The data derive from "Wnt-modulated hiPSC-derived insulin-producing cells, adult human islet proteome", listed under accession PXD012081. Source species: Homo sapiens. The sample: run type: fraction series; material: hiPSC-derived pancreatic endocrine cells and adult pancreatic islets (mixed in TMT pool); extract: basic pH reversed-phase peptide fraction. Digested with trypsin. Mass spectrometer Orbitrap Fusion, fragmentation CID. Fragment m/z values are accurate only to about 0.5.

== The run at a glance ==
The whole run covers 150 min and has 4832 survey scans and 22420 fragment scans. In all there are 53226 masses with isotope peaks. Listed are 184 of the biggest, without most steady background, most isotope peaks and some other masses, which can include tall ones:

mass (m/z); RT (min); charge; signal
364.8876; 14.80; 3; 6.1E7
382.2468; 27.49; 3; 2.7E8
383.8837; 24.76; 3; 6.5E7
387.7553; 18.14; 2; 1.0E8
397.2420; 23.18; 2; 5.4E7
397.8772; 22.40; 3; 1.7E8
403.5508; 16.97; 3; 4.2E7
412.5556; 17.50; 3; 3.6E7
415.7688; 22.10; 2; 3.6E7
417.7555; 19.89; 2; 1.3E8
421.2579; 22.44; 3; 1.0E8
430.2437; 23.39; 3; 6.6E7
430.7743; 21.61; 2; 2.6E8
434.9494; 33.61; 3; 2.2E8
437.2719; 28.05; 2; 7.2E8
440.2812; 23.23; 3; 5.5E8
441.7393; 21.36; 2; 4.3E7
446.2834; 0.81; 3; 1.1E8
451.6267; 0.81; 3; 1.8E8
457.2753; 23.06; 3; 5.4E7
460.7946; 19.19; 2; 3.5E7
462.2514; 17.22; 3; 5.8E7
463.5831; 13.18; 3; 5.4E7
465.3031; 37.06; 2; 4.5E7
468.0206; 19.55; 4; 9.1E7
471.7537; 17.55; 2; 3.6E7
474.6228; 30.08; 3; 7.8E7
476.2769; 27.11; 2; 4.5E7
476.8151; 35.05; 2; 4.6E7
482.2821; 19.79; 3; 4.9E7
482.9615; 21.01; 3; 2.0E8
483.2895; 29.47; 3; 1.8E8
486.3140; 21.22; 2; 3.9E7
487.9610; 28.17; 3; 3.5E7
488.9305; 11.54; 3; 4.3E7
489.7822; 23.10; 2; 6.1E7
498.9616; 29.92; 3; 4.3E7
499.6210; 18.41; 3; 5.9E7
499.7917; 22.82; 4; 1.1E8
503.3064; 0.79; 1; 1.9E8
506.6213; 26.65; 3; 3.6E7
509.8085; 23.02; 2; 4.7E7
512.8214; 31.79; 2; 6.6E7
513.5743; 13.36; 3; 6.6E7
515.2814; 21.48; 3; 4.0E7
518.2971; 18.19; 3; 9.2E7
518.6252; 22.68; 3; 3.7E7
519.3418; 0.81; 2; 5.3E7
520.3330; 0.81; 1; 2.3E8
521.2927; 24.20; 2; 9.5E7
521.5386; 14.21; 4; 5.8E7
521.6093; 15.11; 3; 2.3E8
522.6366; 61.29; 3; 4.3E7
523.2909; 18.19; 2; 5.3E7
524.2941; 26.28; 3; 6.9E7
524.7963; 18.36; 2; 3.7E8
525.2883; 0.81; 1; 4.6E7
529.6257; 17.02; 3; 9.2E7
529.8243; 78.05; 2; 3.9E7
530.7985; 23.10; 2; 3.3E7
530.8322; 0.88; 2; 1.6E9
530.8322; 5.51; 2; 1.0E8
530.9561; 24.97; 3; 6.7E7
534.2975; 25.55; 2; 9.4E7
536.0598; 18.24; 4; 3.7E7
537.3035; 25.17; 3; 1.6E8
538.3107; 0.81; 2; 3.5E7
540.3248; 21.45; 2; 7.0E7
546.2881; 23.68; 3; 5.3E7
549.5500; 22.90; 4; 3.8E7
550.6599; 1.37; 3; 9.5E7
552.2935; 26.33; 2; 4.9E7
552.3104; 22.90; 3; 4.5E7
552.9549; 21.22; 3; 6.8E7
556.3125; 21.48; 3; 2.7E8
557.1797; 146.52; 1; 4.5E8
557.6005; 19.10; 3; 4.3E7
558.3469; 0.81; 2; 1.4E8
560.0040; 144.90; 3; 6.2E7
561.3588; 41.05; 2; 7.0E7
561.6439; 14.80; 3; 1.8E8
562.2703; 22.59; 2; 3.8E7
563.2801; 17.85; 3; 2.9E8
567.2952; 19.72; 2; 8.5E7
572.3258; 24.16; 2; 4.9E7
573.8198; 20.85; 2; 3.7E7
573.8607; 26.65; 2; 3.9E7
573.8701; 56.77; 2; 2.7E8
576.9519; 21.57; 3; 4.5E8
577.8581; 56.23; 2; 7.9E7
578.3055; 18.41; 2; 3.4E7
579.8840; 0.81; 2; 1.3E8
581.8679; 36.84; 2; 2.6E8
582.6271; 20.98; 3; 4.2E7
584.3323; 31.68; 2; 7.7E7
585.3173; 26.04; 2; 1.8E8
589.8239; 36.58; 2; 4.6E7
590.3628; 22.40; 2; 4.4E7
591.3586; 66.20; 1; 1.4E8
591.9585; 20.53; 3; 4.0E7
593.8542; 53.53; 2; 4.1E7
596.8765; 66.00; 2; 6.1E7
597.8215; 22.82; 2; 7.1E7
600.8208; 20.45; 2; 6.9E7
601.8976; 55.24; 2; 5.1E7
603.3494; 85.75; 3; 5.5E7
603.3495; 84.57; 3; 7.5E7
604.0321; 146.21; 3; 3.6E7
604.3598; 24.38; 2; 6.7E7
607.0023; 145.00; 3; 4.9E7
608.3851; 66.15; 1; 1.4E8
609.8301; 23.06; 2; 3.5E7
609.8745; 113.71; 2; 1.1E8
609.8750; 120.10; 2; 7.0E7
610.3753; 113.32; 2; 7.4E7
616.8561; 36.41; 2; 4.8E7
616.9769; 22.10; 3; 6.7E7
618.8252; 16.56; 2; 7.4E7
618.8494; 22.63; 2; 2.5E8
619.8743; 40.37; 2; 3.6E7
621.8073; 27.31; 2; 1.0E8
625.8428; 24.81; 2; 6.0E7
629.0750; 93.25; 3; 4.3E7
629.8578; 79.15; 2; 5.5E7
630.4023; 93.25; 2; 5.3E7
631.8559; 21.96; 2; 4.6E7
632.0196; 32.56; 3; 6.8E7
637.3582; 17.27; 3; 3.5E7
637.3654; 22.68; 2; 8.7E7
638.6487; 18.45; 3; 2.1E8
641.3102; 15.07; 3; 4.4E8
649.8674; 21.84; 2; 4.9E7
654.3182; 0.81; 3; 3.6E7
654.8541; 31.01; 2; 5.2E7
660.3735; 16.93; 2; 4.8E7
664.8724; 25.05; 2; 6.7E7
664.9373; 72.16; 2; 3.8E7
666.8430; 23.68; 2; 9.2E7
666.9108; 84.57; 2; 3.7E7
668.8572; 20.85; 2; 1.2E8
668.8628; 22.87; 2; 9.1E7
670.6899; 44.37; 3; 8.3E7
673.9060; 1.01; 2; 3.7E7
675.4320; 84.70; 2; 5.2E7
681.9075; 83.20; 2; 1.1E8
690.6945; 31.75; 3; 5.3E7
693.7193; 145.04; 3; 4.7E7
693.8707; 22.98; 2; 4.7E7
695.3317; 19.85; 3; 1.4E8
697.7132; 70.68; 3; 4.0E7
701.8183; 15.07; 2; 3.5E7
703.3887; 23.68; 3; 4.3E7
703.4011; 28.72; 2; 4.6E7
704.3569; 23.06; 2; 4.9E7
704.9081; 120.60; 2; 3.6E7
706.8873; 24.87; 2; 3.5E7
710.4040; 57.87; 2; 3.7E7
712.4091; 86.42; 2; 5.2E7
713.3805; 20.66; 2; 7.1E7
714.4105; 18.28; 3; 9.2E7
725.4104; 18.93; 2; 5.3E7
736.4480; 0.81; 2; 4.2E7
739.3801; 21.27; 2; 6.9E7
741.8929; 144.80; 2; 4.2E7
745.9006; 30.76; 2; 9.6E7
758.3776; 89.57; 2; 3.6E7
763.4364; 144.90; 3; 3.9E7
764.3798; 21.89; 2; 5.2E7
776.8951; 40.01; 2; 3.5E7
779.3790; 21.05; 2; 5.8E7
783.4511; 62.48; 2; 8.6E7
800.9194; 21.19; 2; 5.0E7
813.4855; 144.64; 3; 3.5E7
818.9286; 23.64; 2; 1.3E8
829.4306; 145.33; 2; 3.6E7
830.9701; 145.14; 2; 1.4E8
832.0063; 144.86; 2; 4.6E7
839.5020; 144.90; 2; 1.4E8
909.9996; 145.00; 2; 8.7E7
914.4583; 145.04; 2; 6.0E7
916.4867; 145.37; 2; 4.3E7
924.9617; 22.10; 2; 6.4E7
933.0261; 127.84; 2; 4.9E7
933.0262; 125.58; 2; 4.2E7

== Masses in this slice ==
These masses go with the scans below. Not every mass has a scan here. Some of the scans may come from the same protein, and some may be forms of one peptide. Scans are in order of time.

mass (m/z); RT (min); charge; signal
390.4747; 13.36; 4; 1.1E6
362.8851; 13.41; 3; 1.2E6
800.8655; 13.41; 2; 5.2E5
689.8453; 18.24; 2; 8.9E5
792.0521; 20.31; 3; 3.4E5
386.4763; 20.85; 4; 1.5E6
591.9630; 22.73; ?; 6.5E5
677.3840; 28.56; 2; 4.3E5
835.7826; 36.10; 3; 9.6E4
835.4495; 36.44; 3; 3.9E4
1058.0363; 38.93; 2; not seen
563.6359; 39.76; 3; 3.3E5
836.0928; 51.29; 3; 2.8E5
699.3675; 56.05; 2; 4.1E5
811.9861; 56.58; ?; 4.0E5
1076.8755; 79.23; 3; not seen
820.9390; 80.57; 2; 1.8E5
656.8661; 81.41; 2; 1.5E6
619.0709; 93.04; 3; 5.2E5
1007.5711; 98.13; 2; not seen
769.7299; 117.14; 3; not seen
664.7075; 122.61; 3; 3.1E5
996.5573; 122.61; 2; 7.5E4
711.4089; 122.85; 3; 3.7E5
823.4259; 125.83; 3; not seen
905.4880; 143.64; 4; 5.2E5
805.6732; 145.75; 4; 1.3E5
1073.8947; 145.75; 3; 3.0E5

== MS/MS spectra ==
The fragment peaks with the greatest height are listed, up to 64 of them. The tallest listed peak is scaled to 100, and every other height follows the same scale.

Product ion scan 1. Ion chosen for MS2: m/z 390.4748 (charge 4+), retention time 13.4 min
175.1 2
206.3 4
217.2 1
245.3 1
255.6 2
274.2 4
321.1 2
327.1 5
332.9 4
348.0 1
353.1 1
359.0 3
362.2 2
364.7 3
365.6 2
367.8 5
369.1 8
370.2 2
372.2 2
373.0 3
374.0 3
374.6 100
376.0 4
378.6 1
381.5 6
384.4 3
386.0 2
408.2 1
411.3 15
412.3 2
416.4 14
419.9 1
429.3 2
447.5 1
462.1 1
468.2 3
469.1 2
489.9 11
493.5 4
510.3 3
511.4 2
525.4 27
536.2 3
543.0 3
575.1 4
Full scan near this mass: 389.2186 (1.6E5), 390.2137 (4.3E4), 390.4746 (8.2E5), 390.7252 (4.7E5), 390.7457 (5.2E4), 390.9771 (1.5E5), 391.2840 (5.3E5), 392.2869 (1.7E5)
Proposed sequence: [TMT6plex]-K[TMT6plex]EDM[Oxidation]AVHVR, 0.99
Source protein: E3 ubiquitin-protein ligase HUWE1 (HUWE1, Q7Z6Z7)
Fragment annotation:
| m/z | ion |
|---|---|
| 274.2 | y2 |
| 364.7 | y6(2+) |
| 411.3 | y3 |
| 412.3 | y3+i |
| 416.4 | b3(2+) |
| 489.9 | b4(2+) |
| 510.3 | y4 |
| 525.4 | b5(2+) |

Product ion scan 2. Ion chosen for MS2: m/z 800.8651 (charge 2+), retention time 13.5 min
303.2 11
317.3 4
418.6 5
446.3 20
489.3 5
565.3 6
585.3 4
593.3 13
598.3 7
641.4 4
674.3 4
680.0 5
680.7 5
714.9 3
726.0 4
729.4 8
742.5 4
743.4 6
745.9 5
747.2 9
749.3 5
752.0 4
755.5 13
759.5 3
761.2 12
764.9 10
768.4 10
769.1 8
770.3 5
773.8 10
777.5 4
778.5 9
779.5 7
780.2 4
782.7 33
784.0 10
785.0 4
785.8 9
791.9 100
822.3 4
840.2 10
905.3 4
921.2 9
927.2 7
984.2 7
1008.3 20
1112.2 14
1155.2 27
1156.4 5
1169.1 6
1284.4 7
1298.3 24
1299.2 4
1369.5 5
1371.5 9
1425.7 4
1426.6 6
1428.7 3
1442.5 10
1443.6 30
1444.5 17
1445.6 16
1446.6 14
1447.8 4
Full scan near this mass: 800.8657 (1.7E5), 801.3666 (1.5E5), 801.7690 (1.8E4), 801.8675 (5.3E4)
Proposed sequence: [TMT6plex]-SEFSC[Carbamidomethyl]SGQGEAGR, 0.99
Source protein: Slit homolog 1 protein (SLIT1, O75093)
Fragment annotation:
| m/z | ion |
|---|---|
| 303.2 | y3 |
| 317.3 | b1 |
| 446.3 | b2 |
| 489.3 | y5 |
| 565.3 | a3 |
| 593.3 | b3 |
| 674.3 | y7 |
| 761.2 | y8 |
| 791.9 | precursor-H2O(2+) |
| 822.3 | b5-H2O |
| 840.2 | b5 |
| 921.2 | y9 |
| 927.2 | b6 |
| 984.2 | b7 |
| 1008.3 | y10 |
| 1112.2 | b8 |
| 1155.2 | y11 |
| 1284.4 | y12 |
| 1298.3 | b10 |
| 1299.2 | b10+i |
| 1369.5 | b11 |
| 1426.6 | b12 |

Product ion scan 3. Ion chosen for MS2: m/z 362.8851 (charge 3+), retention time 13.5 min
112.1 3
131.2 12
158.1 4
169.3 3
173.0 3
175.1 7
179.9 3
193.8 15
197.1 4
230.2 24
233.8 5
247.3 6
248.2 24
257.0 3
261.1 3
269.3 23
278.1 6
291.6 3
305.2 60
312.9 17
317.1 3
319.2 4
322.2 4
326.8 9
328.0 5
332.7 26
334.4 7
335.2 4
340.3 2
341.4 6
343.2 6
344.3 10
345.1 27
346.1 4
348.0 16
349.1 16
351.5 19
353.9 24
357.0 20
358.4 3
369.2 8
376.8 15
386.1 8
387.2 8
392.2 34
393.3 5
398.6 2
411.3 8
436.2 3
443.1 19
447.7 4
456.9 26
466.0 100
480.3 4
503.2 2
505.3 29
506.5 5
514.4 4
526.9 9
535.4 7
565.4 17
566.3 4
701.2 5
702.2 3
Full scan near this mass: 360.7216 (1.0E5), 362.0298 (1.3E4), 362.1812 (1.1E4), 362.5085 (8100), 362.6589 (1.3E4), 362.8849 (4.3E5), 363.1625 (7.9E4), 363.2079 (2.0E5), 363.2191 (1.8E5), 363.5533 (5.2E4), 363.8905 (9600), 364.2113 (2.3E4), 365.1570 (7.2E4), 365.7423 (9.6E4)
Proposed sequence: [TMT6plex]-RPVLGC[Carbamidomethyl]R, 0.95
Source protein: Dynein axonemal assembly factor 5 (DNAAF5, Q86Y56)
Fragment annotation:
| m/z | ion |
|---|---|
| 175.1 | y1 |
| 193.8 | b1(2+) |
| 351.5 | y6(2+) |
| 357.0 | precursor-H2O(3+) |
| 376.8 | b5(2+) |
| 386.1 | b1 |
| 392.2 | y3 |
| 393.3 | y3+i |
| 456.9 | b6(2+) |
| 505.3 | y4 |
| 565.4 | b3-NH3 |
| 566.3 | b3-NH3+i |

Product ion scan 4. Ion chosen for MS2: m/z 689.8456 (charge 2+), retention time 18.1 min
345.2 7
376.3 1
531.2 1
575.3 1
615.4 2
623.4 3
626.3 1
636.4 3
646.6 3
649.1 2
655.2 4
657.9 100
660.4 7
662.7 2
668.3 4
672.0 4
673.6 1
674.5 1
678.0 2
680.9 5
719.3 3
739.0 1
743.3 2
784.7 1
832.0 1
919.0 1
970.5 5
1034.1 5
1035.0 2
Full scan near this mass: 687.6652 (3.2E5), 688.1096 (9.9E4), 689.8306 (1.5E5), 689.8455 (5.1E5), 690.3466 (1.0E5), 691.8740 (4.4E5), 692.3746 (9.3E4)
Proposed sequence: [TMT6plex]-M[Oxidation]VQDEADGIR, 0.90
Source protein: Sorting nexin-33 (SNX33, Q8WV41)
Fragment annotation:
| m/z | ion |
|---|---|
| 345.2 | y3 |
| 660.4 | y6 |
| 680.9 | precursor-H2O(2+) |
| 719.3 | b4 |

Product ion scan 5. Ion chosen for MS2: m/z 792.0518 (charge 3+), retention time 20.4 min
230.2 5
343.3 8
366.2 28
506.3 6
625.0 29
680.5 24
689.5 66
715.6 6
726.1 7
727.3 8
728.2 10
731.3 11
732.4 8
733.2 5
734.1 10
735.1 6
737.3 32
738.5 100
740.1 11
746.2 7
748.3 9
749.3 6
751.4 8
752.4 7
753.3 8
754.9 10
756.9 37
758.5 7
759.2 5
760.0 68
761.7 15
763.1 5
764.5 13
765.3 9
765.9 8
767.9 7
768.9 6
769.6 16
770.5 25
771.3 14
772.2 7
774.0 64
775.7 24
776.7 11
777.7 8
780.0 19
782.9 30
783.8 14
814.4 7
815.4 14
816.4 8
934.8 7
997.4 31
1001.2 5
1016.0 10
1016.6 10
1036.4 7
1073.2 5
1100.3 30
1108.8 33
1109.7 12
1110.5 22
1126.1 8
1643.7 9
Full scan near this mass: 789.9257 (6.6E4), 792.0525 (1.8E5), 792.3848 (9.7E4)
Proposed sequence: [TMT6plex]-IYSSDSDEGSEEDK[TMT6plex]AQR, 0.99
Source protein: RNA polymerase-associated protein LEO1 (LEO1, Q8WVC0)
Fragment annotation:
| m/z | ion |
|---|---|
| 343.3 | b1 |
| 366.2 | y4(2+) |
| 506.3 | b2 |
| 625.0 | y9(2+) |
| 680.5 | b4 |
| 689.5 | y10(2+) |
| 731.3 | y4 |
| 934.8 | y15(2+) |
| 997.4 | b7 |
| 1001.2 | b14(2+) |
| 1016.6 | y16(2+) |
| 1036.4 | b15(2+) |
| 1100.3 | b16(2+) |
| 1643.7 | b13 |

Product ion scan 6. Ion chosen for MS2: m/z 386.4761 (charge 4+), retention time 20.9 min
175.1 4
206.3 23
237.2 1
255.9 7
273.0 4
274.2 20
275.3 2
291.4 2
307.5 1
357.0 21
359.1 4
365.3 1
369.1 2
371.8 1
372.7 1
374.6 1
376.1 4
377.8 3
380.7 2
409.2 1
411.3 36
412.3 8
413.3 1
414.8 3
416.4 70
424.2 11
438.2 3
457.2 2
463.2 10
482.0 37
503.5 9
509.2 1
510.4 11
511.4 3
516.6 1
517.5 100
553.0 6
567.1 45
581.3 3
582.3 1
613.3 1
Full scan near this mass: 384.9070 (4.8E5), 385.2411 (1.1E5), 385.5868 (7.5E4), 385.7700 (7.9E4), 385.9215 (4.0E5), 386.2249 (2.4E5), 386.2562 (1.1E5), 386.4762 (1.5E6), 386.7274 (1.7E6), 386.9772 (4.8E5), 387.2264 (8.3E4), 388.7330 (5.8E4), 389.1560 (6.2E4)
Against scan 1, the neutral mass is about 15.99 Da lighter. The peaks in common include scan 1's b3(2+), y2, y3 and y4. Shifted by that mass, divided by the ion's charge: that scan's b4(2+) to 482.0, b5(2+) to 517.5, y6(2+) to 357.0.
Proposed sequence: [TMT6plex]-K[TMT6plex]EDMAVHVR, 0.99
Source protein: E3 ubiquitin-protein ligase HUWE1 (HUWE1, Q7Z6Z7)
Fragment annotation:
| m/z | ion |
|---|---|
| 175.1 | y1 |
| 206.3 | y3(2+) |
| 255.9 | y4(2+) |
| 274.2 | y2 |
| 291.4 | y5(2+) |
| 357.0 | y6(2+) |
| 411.3 | y3 |
| 412.3 | y3+i |
| 416.4 | b3(2+) |
| 424.2 | b7(3+) |
| 482.0 | b4(2+) |
| 510.4 | y4 |
| 511.4 | y4+i |
| 517.5 | b5(2+) |
| 567.1 | b6(2+) |
| 581.3 | y5 |
| 582.3 | y5+i |

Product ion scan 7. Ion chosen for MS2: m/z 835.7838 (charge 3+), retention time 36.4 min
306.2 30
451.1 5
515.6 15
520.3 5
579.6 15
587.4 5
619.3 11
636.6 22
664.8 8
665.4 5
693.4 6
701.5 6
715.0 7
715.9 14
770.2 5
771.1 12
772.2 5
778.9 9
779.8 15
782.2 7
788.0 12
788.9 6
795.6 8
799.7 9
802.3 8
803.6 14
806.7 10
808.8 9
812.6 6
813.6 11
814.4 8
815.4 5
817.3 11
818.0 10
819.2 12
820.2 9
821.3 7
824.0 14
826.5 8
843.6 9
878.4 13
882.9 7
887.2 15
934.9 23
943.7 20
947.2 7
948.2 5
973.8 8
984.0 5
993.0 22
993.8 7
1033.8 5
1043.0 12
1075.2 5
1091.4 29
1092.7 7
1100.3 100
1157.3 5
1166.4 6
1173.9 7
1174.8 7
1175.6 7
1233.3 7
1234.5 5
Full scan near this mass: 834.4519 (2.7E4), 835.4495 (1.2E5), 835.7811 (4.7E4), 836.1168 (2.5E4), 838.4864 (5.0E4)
Proposed sequence: [TMT6plex]-K[TMT6plex]AGGQEQNGTQQSIVVDMR with an M+1 precursor, 0.98
Source protein: DNA repair endonuclease XPF (ERCC4, Q92889)
Fragment annotation:
| m/z | ion |
|---|---|
| 306.2 | y2 |
| 515.6 | b6(2+) |
| 520.3 | y4 |
| 579.6 | b7(2+) |
| 587.4 | b1 |
| 619.3 | y5 |
| 636.6 | b8(2+) |
| 664.8 | b9(2+) |
| 715.9 | b10(2+) |
| 779.8 | b11(2+) |
| 819.2 | y7 |
| 843.6 | b12(2+) |
| 887.2 | b13(2+) |
| 943.7 | b14(2+) |
| 993.0 | b15(2+) |
| 1043.0 | b16(2+) |
| 1100.3 | b17(2+) |

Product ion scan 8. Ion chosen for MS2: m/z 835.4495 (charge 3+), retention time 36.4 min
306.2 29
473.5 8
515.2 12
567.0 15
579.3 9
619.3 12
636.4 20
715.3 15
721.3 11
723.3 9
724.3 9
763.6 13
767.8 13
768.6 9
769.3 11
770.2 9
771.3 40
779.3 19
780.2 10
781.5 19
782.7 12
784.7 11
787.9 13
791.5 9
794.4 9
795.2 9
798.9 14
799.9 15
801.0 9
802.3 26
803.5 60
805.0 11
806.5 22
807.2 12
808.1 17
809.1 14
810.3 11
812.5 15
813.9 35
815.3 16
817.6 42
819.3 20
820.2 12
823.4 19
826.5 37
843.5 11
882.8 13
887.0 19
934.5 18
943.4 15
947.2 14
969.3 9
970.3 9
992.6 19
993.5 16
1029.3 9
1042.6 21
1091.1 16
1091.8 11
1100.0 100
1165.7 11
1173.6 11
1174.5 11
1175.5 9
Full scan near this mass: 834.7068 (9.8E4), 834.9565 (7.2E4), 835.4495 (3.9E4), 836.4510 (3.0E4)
Proposed sequence: [TMT6plex]-K[TMT6plex]AGGQEQNGTQQSIVVDMR, 0.99
Source protein: DNA repair endonuclease XPF (ERCC4, Q92889)
Fragment annotation:
| m/z | ion |
|---|---|
| 306.2 | y2 |
| 515.2 | b6(2+) |
| 579.3 | b7(2+) |
| 619.3 | y5 |
| 636.4 | b8(2+) |
| 779.3 | b11(2+) |
| 819.3 | y7 |
| 820.2 | y7+i |
| 843.5 | b12(2+) |
| 943.4 | b14(2+) |
| 947.2 | y8 |
| 1029.3 | b6 |
| 1042.6 | b16(2+) |
| 1100.0 | b17(2+) |
| 1165.7 | b18(2+) |

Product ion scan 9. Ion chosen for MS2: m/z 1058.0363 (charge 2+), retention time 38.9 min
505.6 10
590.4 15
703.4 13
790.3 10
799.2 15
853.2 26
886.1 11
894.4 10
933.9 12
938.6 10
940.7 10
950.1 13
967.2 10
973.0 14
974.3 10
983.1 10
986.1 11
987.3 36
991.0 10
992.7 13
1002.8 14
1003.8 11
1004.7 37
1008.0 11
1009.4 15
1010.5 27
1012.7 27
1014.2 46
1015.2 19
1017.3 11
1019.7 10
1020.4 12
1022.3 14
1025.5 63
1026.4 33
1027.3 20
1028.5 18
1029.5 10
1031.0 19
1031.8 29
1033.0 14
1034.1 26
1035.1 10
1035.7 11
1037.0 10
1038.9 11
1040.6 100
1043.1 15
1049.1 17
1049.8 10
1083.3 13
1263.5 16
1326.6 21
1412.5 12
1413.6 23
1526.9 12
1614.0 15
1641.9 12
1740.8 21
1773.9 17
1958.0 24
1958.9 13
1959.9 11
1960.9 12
Proposed sequence: [TMT6plex]-LC[Carbamidomethyl]SLSNQTESSSSEK[TMT6plex], 0.90
Source protein: Probable E3 ubiquitin-protein ligase HECTD4 (HECTD4, Q9Y4D8)
Fragment annotation:
| m/z | ion |
|---|---|
| 590.4 | b3 |
| 703.4 | b4 |
| 790.3 | b5 |
| 853.2 | y6 |
| 1049.1 | precursor-H2O(2+) |
| 1412.5 | y11 |

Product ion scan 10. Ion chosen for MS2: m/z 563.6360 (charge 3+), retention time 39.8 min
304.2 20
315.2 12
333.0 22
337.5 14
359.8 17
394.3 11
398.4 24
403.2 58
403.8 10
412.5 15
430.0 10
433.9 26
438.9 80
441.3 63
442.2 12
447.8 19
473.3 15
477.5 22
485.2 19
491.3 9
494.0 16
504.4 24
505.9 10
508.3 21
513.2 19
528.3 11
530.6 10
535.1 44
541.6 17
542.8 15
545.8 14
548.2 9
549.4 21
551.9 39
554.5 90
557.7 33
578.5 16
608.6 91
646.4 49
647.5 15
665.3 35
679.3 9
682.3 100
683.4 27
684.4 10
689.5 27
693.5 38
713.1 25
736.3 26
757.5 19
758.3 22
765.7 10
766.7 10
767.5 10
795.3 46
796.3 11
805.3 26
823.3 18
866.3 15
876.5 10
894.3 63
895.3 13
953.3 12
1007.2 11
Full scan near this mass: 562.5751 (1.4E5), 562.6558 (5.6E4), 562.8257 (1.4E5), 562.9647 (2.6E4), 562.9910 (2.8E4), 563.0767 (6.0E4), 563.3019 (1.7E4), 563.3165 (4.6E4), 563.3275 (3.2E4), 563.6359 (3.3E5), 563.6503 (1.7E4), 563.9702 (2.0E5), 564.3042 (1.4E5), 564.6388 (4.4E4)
Proposed sequence: [TMT6plex]-NFSSASALQIHER, 0.99
Source protein: Sal-like protein 4 (SALL4, Q9UJQ4)
Fragment annotation:
| m/z | ion |
|---|---|
| 304.2 | y2 |
| 398.4 | y6(2+) |
| 403.2 | b6-H2O(2+) |
| 433.9 | y7(2+) |
| 438.9 | b7-H2O(2+) |
| 441.3 | y3 |
| 442.2 | y3+i |
| 447.8 | b7(2+) |
| 477.5 | y8(2+) |
| 491.3 | b2 |
| 554.5 | y4 |
| 557.7 | precursor-H2O(3+) |
| 665.3 | b4 |
| 682.3 | y5 |
| 683.4 | y5+i |
| 693.5 | b11(2+) |
| 736.3 | b5 |
| 795.3 | y6 |
| 796.3 | y6+i |
| 823.3 | b6 |
| 866.3 | y7 |
| 894.3 | b7 |
| 895.3 | b7+i |

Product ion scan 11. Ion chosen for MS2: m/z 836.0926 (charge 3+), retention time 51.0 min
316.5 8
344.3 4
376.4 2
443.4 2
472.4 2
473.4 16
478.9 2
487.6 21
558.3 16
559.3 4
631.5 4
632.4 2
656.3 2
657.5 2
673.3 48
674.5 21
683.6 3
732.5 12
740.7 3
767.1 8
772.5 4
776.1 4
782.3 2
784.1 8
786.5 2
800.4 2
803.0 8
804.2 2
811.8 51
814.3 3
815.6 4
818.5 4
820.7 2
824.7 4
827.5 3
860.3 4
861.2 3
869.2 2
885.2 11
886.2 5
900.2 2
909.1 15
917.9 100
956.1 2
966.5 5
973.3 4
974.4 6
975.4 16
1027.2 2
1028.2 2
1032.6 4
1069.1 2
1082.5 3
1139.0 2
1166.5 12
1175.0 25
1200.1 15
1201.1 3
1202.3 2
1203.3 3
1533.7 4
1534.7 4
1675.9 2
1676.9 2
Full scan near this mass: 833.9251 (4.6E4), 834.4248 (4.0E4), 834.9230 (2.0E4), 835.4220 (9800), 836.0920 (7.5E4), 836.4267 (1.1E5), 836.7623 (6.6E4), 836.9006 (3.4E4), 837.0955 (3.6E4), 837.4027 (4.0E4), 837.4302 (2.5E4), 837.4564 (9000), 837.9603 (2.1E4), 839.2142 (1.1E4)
Proposed sequence: [TMT6plex]-NVDDPDAANYNDINDVK[TMT6plex]R, 0.99
Source protein: Inorganic pyrophosphatase (PPA1, Q15181)
Fragment annotation:
| m/z | ion |
|---|---|
| 344.3 | b1 |
| 487.6 | y6(2+) |
| 558.3 | b3 |
| 559.3 | b3+i |
| 631.5 | y3 |
| 632.4 | y3+i |
| 656.3 | b4-NH3 |
| 673.3 | b4 |
| 674.5 | b4+i |
| 767.1 | y11-H2O(2+) or b12(2+) |
| 776.1 | y11(2+) |
| 811.8 | y12(2+) |
| 869.2 | y13(2+) |
| 917.9 | y14(2+) |
| 975.4 | y15(2+) |
| 1032.6 | y16(2+) |
| 1082.5 | y17(2+) |
| 1166.5 | b17(2+) |
| 1533.7 | b12 |
| 1534.7 | b12+i |

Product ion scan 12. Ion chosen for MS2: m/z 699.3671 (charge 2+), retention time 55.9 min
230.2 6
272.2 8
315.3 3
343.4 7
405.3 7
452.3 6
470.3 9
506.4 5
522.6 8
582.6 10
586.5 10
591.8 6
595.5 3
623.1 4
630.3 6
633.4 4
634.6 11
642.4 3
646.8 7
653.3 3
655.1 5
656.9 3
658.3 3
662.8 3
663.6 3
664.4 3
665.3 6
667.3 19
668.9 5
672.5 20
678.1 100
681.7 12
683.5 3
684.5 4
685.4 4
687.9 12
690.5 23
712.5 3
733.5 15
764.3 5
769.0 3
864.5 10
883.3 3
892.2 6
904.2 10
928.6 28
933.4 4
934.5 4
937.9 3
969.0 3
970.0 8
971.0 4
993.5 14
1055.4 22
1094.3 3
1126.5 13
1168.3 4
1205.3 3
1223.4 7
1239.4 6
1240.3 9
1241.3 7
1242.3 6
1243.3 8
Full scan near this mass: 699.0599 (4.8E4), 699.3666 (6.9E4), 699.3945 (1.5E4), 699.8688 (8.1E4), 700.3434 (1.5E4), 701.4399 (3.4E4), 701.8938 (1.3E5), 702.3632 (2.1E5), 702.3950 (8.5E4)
Proposed sequence: [TMT6plex]-LYQVMETER, 0.99
Source protein: Serine/threonine-protein kinase SIK3 (SIK3, Q9Y2K2)
Fragment annotation:
| m/z | ion |
|---|---|
| 315.3 | a1 |
| 343.4 | b1 |
| 405.3 | y3 |
| 506.4 | b2 |
| 634.6 | b3 |
| 665.3 | y5 |
| 690.5 | precursor-H2O(2+) |
| 733.5 | b4 |
| 764.3 | y6 |
| 864.5 | b5 |
| 993.5 | b6 |
| 1055.4 | y8 |

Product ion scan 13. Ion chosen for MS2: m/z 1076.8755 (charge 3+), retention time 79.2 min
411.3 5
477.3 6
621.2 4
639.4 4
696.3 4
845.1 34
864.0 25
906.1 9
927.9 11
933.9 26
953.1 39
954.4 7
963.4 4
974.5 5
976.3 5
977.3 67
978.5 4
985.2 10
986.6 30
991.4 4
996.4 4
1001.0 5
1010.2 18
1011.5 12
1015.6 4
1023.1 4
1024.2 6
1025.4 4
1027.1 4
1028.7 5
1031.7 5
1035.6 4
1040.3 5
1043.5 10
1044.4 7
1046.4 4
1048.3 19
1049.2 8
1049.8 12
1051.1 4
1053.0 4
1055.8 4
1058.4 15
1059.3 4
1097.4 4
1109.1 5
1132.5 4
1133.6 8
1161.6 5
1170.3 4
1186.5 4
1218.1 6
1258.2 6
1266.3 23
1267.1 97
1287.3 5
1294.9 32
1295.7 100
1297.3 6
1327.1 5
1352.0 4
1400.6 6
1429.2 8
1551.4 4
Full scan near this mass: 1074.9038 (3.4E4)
Proposed sequence: no peptide assigned

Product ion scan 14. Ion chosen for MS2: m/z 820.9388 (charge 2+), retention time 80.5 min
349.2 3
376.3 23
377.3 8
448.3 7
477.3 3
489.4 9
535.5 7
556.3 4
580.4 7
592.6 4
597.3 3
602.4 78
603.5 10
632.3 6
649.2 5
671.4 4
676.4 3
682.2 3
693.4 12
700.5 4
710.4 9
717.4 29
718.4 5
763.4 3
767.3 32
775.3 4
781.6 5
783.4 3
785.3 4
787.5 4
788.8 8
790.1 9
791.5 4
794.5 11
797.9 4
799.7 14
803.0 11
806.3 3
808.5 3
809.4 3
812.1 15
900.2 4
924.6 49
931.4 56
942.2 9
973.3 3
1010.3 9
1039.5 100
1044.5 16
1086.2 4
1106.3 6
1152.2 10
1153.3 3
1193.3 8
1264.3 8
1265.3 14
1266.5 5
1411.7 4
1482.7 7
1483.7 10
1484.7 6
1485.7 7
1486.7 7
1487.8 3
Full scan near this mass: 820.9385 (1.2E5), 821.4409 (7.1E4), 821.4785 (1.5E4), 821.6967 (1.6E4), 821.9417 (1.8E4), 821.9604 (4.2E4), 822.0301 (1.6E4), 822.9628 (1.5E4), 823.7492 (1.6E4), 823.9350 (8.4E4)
Proposed sequence: [TMT6plex]-FASGGC[Carbamidomethyl]DN[Deamidated]LIK[TMT6plex], 0.99
Source protein: Protein SEC13 homolog (SEC13, P55735)
Fragment annotation:
| m/z | ion |
|---|---|
| 349.2 | a1 |
| 376.3 | y1 |
| 448.3 | b2 |
| 489.4 | y2 |
| 597.3 | y9(2+) |
| 602.4 | y3 |
| 603.5 | y3+i |
| 649.2 | b5 |
| 700.5 | y4-NH3 |
| 717.4 | y4 |
| 718.4 | y4+i |
| 791.5 | b6-H2O |
| 809.4 | b6 |
| 812.1 | precursor-H2O(2+) |
| 924.6 | b7 |
| 1039.5 | b8 |

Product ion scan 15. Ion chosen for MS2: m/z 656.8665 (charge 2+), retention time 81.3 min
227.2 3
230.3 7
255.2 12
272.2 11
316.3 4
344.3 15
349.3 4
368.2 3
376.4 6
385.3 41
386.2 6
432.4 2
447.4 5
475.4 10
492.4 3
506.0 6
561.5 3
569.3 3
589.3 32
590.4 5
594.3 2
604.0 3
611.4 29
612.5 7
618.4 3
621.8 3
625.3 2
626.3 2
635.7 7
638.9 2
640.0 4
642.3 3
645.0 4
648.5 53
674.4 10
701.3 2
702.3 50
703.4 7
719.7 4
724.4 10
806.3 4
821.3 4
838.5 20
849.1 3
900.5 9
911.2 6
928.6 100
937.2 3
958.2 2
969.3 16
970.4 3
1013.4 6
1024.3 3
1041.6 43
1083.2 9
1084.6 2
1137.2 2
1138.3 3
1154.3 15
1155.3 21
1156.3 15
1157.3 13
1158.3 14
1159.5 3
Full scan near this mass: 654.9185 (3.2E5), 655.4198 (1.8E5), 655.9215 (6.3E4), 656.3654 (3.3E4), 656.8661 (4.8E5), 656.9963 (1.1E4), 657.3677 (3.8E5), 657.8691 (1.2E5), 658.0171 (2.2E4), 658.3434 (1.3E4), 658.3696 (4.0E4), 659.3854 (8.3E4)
Proposed sequence: [TMT6plex]-NMNLPEIPR, 0.99
Source protein: AP-3 complex subunit sigma-1 (AP3S1, Q92572)
Fragment annotation:
| m/z | ion |
|---|---|
| 255.2 | y2-NH3 |
| 272.2 | y2 |
| 316.3 | a1 |
| 344.3 | b1 |
| 368.2 | y3-NH3 |
| 385.3 | y3 |
| 386.2 | y3+i |
| 447.4 | a2 |
| 475.4 | b2 |
| 561.5 | a3 |
| 589.3 | b3 |
| 590.4 | b3+i |
| 594.3 | y5-NH3 |
| 611.4 | y5 |
| 612.5 | y5+i |
| 674.4 | a4 |
| 702.3 | b4 |
| 703.4 | b4+i |
| 724.4 | y6 |
| 838.5 | y7 |
| 900.5 | a6 |
| 928.6 | b6 |
| 969.3 | y8 |
| 970.4 | y8+i |
| 1041.6 | b7 |

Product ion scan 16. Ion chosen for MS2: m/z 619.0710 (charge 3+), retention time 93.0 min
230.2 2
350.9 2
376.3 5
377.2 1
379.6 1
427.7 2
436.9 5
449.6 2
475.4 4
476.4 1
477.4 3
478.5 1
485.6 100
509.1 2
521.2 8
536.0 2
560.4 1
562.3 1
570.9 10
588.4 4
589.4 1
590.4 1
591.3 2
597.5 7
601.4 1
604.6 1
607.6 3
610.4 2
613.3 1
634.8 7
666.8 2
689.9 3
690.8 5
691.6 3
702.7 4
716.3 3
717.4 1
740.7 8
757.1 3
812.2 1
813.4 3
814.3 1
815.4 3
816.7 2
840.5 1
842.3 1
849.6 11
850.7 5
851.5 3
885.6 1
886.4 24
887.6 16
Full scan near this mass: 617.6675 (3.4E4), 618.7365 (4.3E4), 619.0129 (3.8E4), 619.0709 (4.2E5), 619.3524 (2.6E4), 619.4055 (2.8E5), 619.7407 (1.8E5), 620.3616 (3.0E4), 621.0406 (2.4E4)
Proposed sequence: [TMT6plex]-IK[TMT6plex]GPN[Deamidated]AVQLVK[TMT6plex], 0.95
Source protein: E3 ubiquitin-protein ligase HUWE1 (HUWE1, Q7Z6Z7)
Fragment annotation:
| m/z | ion |
|---|---|
| 376.3 | y1 |
| 377.2 | y1+i |
| 485.6 | b5(2+) |
| 521.2 | b6(2+) |
| 570.9 | b7(2+) |
| 588.4 | y3 |
| 589.4 | y3+i |
| 690.8 | b9(2+) |
| 716.3 | y4 |
| 717.4 | y4+i |
| 740.7 | b10(2+) |
| 815.4 | y5 |
| 886.4 | y6 |

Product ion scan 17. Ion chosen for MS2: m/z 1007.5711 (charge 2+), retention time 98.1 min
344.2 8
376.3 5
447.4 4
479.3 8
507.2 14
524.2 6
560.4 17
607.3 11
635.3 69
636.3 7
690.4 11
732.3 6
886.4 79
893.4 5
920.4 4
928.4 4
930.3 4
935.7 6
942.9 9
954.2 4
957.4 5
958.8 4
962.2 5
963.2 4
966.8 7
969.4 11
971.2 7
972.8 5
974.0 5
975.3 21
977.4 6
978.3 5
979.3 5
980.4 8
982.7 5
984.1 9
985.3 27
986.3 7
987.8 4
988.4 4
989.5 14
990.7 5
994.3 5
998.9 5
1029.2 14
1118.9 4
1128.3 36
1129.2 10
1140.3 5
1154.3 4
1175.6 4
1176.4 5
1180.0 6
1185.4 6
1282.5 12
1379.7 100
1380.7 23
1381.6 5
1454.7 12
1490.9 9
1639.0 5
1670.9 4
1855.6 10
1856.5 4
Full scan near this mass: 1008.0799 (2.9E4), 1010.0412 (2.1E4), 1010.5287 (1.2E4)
Proposed sequence: [TMT6plex]-NYQPPTVVPGGDLAK[TMT6plex], 0.99
Source protein: Tubulin alpha-1B chain (TUBA1B, P68363) (or a close relative)
Fragment annotation:
| m/z | ion |
|---|---|
| 344.2 | b1 |
| 376.3 | y1 |
| 447.4 | y2 |
| 479.3 | a2 |
| 507.2 | b2 |
| 560.4 | y3 |
| 607.3 | a3 |
| 635.3 | b3 |
| 636.3 | b3+i |
| 690.4 | y12(2+) |
| 886.4 | y7 |
| 930.3 | b6 |
| 985.3 | y8 |
| 986.3 | y8+i |
| 1029.2 | b7 |
| 1128.3 | b8 |
| 1129.2 | b8+i |
| 1185.4 | y10 |
| 1282.5 | b10 or y11 |
| 1379.7 | y12 |
| 1380.7 | y12+i |
| 1454.7 | b12 |
| 1490.9 | y13-NH3 |
| 1639.0 | b14 |
| 1670.9 | y14 |

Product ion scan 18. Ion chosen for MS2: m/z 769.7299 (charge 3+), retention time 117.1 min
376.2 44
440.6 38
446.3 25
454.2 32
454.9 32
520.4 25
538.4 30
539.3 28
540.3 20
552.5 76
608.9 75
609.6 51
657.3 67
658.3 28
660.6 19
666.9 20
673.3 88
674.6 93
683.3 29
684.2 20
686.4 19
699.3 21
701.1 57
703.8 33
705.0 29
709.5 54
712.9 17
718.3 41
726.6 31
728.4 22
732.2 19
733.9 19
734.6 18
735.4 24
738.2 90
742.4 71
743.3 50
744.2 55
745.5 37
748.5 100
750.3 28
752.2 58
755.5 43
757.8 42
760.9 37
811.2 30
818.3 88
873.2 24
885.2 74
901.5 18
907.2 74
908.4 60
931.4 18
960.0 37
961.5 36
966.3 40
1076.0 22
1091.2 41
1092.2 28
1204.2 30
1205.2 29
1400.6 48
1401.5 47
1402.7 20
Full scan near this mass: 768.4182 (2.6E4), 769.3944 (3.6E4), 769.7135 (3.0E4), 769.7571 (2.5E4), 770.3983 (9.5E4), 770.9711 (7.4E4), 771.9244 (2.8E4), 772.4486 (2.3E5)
Proposed sequence: [TMT6plex]-SEPNLHPVLMSEAPWNTR, 0.99
Source protein: Actin-like protein 6B (ACTL6B, O94805)
Fragment annotation:
| m/z | ion |
|---|---|
| 446.3 | b2 |
| 454.2 | b6(2+) |
| 552.5 | b8(2+) |
| 608.9 | b9(2+) |
| 657.3 | b4 |
| 658.3 | b4+i |
| 673.3 | y5 |
| 674.6 | b10(2+) |
| 701.1 | y12(2+) |
| 718.3 | b11(2+) |
| 744.2 | y6 |
| 818.3 | b13(2+) |
| 873.2 | y7 |
| 907.2 | b6 |
| 931.4 | y16(2+) |
| 1400.6 | y12 |
| 1401.5 | y12+i |

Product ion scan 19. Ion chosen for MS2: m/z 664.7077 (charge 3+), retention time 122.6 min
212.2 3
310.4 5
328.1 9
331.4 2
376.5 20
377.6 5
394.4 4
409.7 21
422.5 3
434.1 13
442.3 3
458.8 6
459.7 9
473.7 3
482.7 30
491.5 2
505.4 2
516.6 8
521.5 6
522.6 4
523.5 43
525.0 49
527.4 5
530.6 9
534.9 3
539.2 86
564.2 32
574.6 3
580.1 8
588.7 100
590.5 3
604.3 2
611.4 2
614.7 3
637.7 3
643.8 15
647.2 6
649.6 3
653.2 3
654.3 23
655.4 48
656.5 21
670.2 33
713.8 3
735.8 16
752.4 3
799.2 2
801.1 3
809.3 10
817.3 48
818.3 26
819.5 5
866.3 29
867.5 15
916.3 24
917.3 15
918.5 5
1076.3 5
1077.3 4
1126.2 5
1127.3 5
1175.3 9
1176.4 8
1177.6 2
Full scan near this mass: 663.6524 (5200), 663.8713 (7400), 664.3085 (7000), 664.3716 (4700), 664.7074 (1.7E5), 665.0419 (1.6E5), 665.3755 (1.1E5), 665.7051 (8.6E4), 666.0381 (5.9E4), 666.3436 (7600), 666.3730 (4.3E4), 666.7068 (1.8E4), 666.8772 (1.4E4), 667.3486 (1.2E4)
Proposed sequence: [TMT6plex]-TPVQPNPIVYMM[Oxidation]K[TMT6plex], 0.99
Source protein: NADH dehydrogenase [ubiquinone] 1 beta subcomplex subunit 10 (NDUFB10, O96000)
Fragment annotation:
| m/z | ion |
|---|---|
| 328.1 | b4(2+) or y3(2+) |
| 409.7 | y4(2+) |
| 434.1 | b6(2+) |
| 458.8 | y5(2+) |
| 482.7 | b7(2+) |
| 523.5 | y2 |
| 527.4 | b3 |
| 539.2 | b8(2+) |
| 564.2 | y7(2+) |
| 588.7 | b9(2+) |
| 654.3 | y3 |
| 655.4 | b4 |
| 656.5 | b4+i |
| 670.2 | b10(2+) |
| 735.8 | b11(2+) |
| 752.4 | b5 |
| 809.3 | b12(2+) |
| 817.3 | y4 |
| 818.3 | y4+i |
| 866.3 | b6 |
| 916.3 | y5 |
| 917.3 | y5+i |

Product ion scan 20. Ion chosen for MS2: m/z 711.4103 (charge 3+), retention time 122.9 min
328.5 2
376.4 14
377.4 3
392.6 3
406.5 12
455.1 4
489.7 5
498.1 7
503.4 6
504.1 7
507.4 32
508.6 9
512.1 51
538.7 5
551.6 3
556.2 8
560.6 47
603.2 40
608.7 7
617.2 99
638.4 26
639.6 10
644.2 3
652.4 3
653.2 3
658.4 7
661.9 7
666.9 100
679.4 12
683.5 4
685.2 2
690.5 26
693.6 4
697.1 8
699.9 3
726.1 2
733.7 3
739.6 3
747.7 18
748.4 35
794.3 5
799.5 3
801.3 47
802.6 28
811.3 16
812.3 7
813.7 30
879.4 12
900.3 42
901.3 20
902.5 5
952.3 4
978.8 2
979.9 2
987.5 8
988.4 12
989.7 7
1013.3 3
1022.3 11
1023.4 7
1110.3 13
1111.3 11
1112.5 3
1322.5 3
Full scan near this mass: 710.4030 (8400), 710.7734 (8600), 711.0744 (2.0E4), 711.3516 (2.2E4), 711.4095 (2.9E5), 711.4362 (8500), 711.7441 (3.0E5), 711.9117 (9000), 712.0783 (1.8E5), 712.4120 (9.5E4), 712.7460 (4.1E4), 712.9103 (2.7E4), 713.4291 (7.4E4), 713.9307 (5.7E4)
Proposed sequence: [TMT6plex]-RTPVQPNPIVYMMK[TMT6plex], 0.99
Source protein: NADH dehydrogenase [ubiquinone] 1 beta subcomplex subunit 10 (NDUFB10, O96000)
Fragment annotation:
| m/z | ion |
|---|---|
| 376.4 | y1 |
| 377.4 | y1+i |
| 406.5 | b5(2+) |
| 507.4 | y2 or y6(2+) |
| 512.1 | b7(2+) |
| 556.2 | a3 or y7(2+) |
| 560.6 | b8(2+) |
| 617.2 | b9(2+) |
| 638.4 | y3 |
| 666.9 | b10(2+) |
| 683.5 | b4 |
| 748.4 | b11(2+) |
| 794.3 | b5-NH3 |
| 801.3 | y4 |
| 811.3 | b5 |
| 812.3 | b5+i |
| 813.7 | b12(2+) |
| 879.4 | b13(2+) |
| 900.3 | y5 |
| 901.3 | y5+i |
| 1013.3 | y6 |
| 1022.3 | b7 |
| 1023.4 | b7+i |
| 1110.3 | y7 |
| 1111.3 | y7+i |

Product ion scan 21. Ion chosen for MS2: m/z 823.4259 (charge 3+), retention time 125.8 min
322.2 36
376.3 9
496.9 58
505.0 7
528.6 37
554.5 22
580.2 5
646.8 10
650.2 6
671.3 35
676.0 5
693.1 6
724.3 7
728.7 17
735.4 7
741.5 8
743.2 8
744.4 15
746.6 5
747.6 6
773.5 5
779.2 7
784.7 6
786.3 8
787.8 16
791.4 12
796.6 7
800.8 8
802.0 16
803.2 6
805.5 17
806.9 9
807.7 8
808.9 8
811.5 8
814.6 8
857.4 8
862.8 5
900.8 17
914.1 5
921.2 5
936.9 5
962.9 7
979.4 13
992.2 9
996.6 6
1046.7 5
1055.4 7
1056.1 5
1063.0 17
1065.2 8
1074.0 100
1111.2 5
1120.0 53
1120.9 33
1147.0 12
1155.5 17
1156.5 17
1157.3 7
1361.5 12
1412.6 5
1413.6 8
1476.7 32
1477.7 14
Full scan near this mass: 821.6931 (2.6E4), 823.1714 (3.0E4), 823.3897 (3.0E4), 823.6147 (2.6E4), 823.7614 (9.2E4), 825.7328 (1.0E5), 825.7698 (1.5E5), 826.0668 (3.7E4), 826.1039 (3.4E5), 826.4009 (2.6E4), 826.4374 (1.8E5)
Proposed sequence: [TMT6plex]-QWAEIGFQGDDPK[TMT6plex]TDFR, 0.99
Source protein: ELMO domain-containing protein 2 (ELMOD2, Q8IZ81)
Fragment annotation:
| m/z | ion |
|---|---|
| 322.2 | y2 |
| 496.9 | y6(2+) |
| 554.5 | y7(2+) |
| 744.4 | b4 |
| 787.8 | b12(2+) |
| 857.4 | b5 |
| 962.9 | y15(2+) |
| 1056.1 | y16(2+) |
| 1065.2 | b15-H2O(2+) |
| 1074.0 | b15(2+) |
| 1361.5 | b10 |
| 1476.7 | b11 |
| 1477.7 | b11+i |

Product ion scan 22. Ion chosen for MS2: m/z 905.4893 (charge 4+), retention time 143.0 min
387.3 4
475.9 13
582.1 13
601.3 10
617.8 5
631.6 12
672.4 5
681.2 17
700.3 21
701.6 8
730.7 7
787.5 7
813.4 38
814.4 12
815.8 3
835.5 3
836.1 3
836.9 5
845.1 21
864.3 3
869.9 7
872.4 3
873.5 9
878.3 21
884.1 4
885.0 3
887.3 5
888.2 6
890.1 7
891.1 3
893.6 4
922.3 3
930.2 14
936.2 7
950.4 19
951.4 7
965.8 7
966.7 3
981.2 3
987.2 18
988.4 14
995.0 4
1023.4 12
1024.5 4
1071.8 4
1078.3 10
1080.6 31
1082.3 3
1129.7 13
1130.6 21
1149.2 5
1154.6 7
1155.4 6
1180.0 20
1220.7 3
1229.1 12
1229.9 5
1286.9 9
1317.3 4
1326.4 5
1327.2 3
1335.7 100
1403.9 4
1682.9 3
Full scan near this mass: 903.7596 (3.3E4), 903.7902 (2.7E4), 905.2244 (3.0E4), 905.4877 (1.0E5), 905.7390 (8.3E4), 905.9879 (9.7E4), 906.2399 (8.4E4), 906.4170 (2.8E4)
Proposed sequence: [TMT6plex]-SLGNVIHPDVVVNGGQDQSK[TMT6plex]EPPYGADVLR, 0.99
Source protein: Isoleucine--tRNA ligase, mitochondrial (IARS2, Q9NSE4)
Fragment annotation:
| m/z | ion |
|---|---|
| 387.3 | y3 |
| 475.9 | b7(2+) |
| 582.1 | b9(2+) |
| 601.3 | b4 |
| 631.6 | b10(2+) |
| 681.2 | b11(2+) |
| 700.3 | b5 |
| 787.5 | b13(2+) |
| 813.4 | b6 |
| 814.4 | b6+i |
| 872.4 | y8-H2O |
| 878.3 | b21(3+) |
| 930.2 | y24-H2O(3+) |
| 936.2 | y24(3+) |
| 950.4 | b7 |
| 951.4 | b7+i |
| 987.2 | y9 |
| 995.0 | y16(2+) |
| 1023.4 | y17(2+) |
| 1078.3 | b27(3+) |
| 1080.6 | y18(2+) |
| 1130.6 | y19(2+) |
| 1180.0 | y20(2+) |
| 1229.1 | y21(2+) |
| 1286.9 | y22(2+) |
| 1335.7 | y23(2+) |
| 1403.9 | y24(2+) |

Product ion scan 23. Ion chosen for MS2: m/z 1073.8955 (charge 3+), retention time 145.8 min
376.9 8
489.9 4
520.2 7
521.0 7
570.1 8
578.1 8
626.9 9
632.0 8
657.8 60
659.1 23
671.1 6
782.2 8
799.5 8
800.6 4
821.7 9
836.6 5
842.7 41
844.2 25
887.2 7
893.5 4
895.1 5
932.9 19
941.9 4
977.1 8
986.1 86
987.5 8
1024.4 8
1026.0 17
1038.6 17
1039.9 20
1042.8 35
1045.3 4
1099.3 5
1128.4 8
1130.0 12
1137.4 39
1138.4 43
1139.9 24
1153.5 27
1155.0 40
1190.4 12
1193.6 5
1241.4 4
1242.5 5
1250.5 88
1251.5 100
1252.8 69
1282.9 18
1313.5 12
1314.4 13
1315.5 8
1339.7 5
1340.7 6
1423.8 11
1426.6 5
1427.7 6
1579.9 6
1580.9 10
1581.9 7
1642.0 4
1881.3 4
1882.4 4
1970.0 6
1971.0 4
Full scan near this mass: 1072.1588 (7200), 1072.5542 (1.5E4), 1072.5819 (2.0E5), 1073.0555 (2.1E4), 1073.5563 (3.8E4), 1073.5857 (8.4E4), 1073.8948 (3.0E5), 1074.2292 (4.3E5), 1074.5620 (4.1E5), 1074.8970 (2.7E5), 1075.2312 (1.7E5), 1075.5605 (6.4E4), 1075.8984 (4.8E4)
Proposed sequence: [TMT6plex]-TEFTQGMILPTMN[Deamidated]GESVDPVGQPALK[TMT6plex], 0.85
Source protein: Activator of 90 kDa heat shock protein ATPase homolog 1 (AHSA1, O95433)
Fragment annotation:
| m/z | ion |
|---|---|
| 626.9 | y10(2+) |
| 657.8 | y4 |
| 836.6 | b5 |
| 842.7 | y6 |
| 893.5 | b6 |
| 1024.4 | b7 |
| 1038.6 | y8 |
| 1137.4 | b8 |
| 1139.9 | b19(2+) |
| 1153.5 | y9 |
| 1155.0 | y20-H2O(2+) |
| 1250.5 | b9 |
| 1252.8 | y10 |
| 1339.7 | y11 |
| 1579.9 | b12 |
| 1970.0 | y17 |
| 1971.0 | y17+i |

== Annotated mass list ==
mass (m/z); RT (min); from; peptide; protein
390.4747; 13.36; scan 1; [TMT6plex]-K[TMT6plex]EDM[Oxidation]AVHVR; HUWE1
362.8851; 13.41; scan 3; [TMT6plex]-RPVLGC[Carbamidomethyl]R; DNAAF5
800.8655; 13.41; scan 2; [TMT6plex]-SEFSC[Carbamidomethyl]SGQGEAGR; SLIT1
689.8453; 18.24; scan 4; [TMT6plex]-M[Oxidation]VQDEADGIR; SNX33
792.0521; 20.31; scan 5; [TMT6plex]-IYSSDSDEGSEEDK[TMT6plex]AQR; LEO1
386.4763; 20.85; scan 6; [TMT6plex]-K[TMT6plex]EDMAVHVR; HUWE1
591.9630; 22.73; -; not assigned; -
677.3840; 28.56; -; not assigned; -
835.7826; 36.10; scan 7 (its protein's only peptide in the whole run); [TMT6plex]-K[TMT6plex]AGGQEQNGTQQSIVVDMR with an M+1 precursor; ERCC4 (rests on one peptide)
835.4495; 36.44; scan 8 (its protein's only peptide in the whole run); [TMT6plex]-K[TMT6plex]AGGQEQNGTQQSIVVDMR; ERCC4 (rests on one peptide)
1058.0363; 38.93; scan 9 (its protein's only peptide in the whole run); [TMT6plex]-LC[Carbamidomethyl]SLSNQTESSSSEK[TMT6plex]; HECTD4 (rests on one peptide)
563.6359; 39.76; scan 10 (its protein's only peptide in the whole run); [TMT6plex]-NFSSASALQIHER; SALL4 (rests on one peptide)
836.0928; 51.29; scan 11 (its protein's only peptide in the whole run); [TMT6plex]-NVDDPDAANYNDINDVK[TMT6plex]R; PPA1 (rests on one peptide)
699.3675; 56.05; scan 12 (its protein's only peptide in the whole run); [TMT6plex]-LYQVMETER; SIK3 (rests on one peptide)
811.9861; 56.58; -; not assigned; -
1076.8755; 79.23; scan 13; not assigned; -
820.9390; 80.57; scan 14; [TMT6plex]-FASGGC[Carbamidomethyl]DN[Deamidated]LIK[TMT6plex]; SEC13
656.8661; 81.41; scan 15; [TMT6plex]-NMNLPEIPR; AP3S1
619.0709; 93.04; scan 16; [TMT6plex]-IK[TMT6plex]GPN[Deamidated]AVQLVK[TMT6plex]; HUWE1
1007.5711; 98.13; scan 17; [TMT6plex]-NYQPPTVVPGGDLAK[TMT6plex]; TUBA1B (or a close relative)
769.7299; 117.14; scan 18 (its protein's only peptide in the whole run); [TMT6plex]-SEPNLHPVLMSEAPWNTR; ACTL6B (rests on one peptide)
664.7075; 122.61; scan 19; [TMT6plex]-TPVQPNPIVYMM[Oxidation]K[TMT6plex]; NDUFB10
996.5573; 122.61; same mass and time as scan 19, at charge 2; [TMT6plex]-TPVQPNPIVYMM[Oxidation]K[TMT6plex]; NDUFB10
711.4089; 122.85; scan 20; [TMT6plex]-RTPVQPNPIVYMMK[TMT6plex]; NDUFB10
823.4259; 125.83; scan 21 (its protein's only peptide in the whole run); [TMT6plex]-QWAEIGFQGDDPK[TMT6plex]TDFR; ELMOD2 (rests on one peptide)
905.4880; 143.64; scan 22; [TMT6plex]-SLGNVIHPDVVVNGGQDQSK[TMT6plex]EPPYGADVLR; IARS2
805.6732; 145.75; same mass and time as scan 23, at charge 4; [TMT6plex]-TEFTQGMILPTMN[Deamidated]GESVDPVGQPALK[TMT6plex]; AHSA1
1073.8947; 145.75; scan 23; [TMT6plex]-TEFTQGMILPTMN[Deamidated]GESVDPVGQPALK[TMT6plex]; AHSA1

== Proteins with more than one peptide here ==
- Scans 1, 6 and 16: 2 peptides of E3 ubiquitin-protein ligase HUWE1 (HUWE1, Q7Z6Z7). These scans cover residues 1916-1926 and 4014-4022 of its 4374 residues.
- Scans 19 and 20: 2 peptides of NADH dehydrogenase [ubiquinone] 1 beta subcomplex subunit 10 (NDUFB10, O96000). These scans cover residues 16-29 of its 172 residues.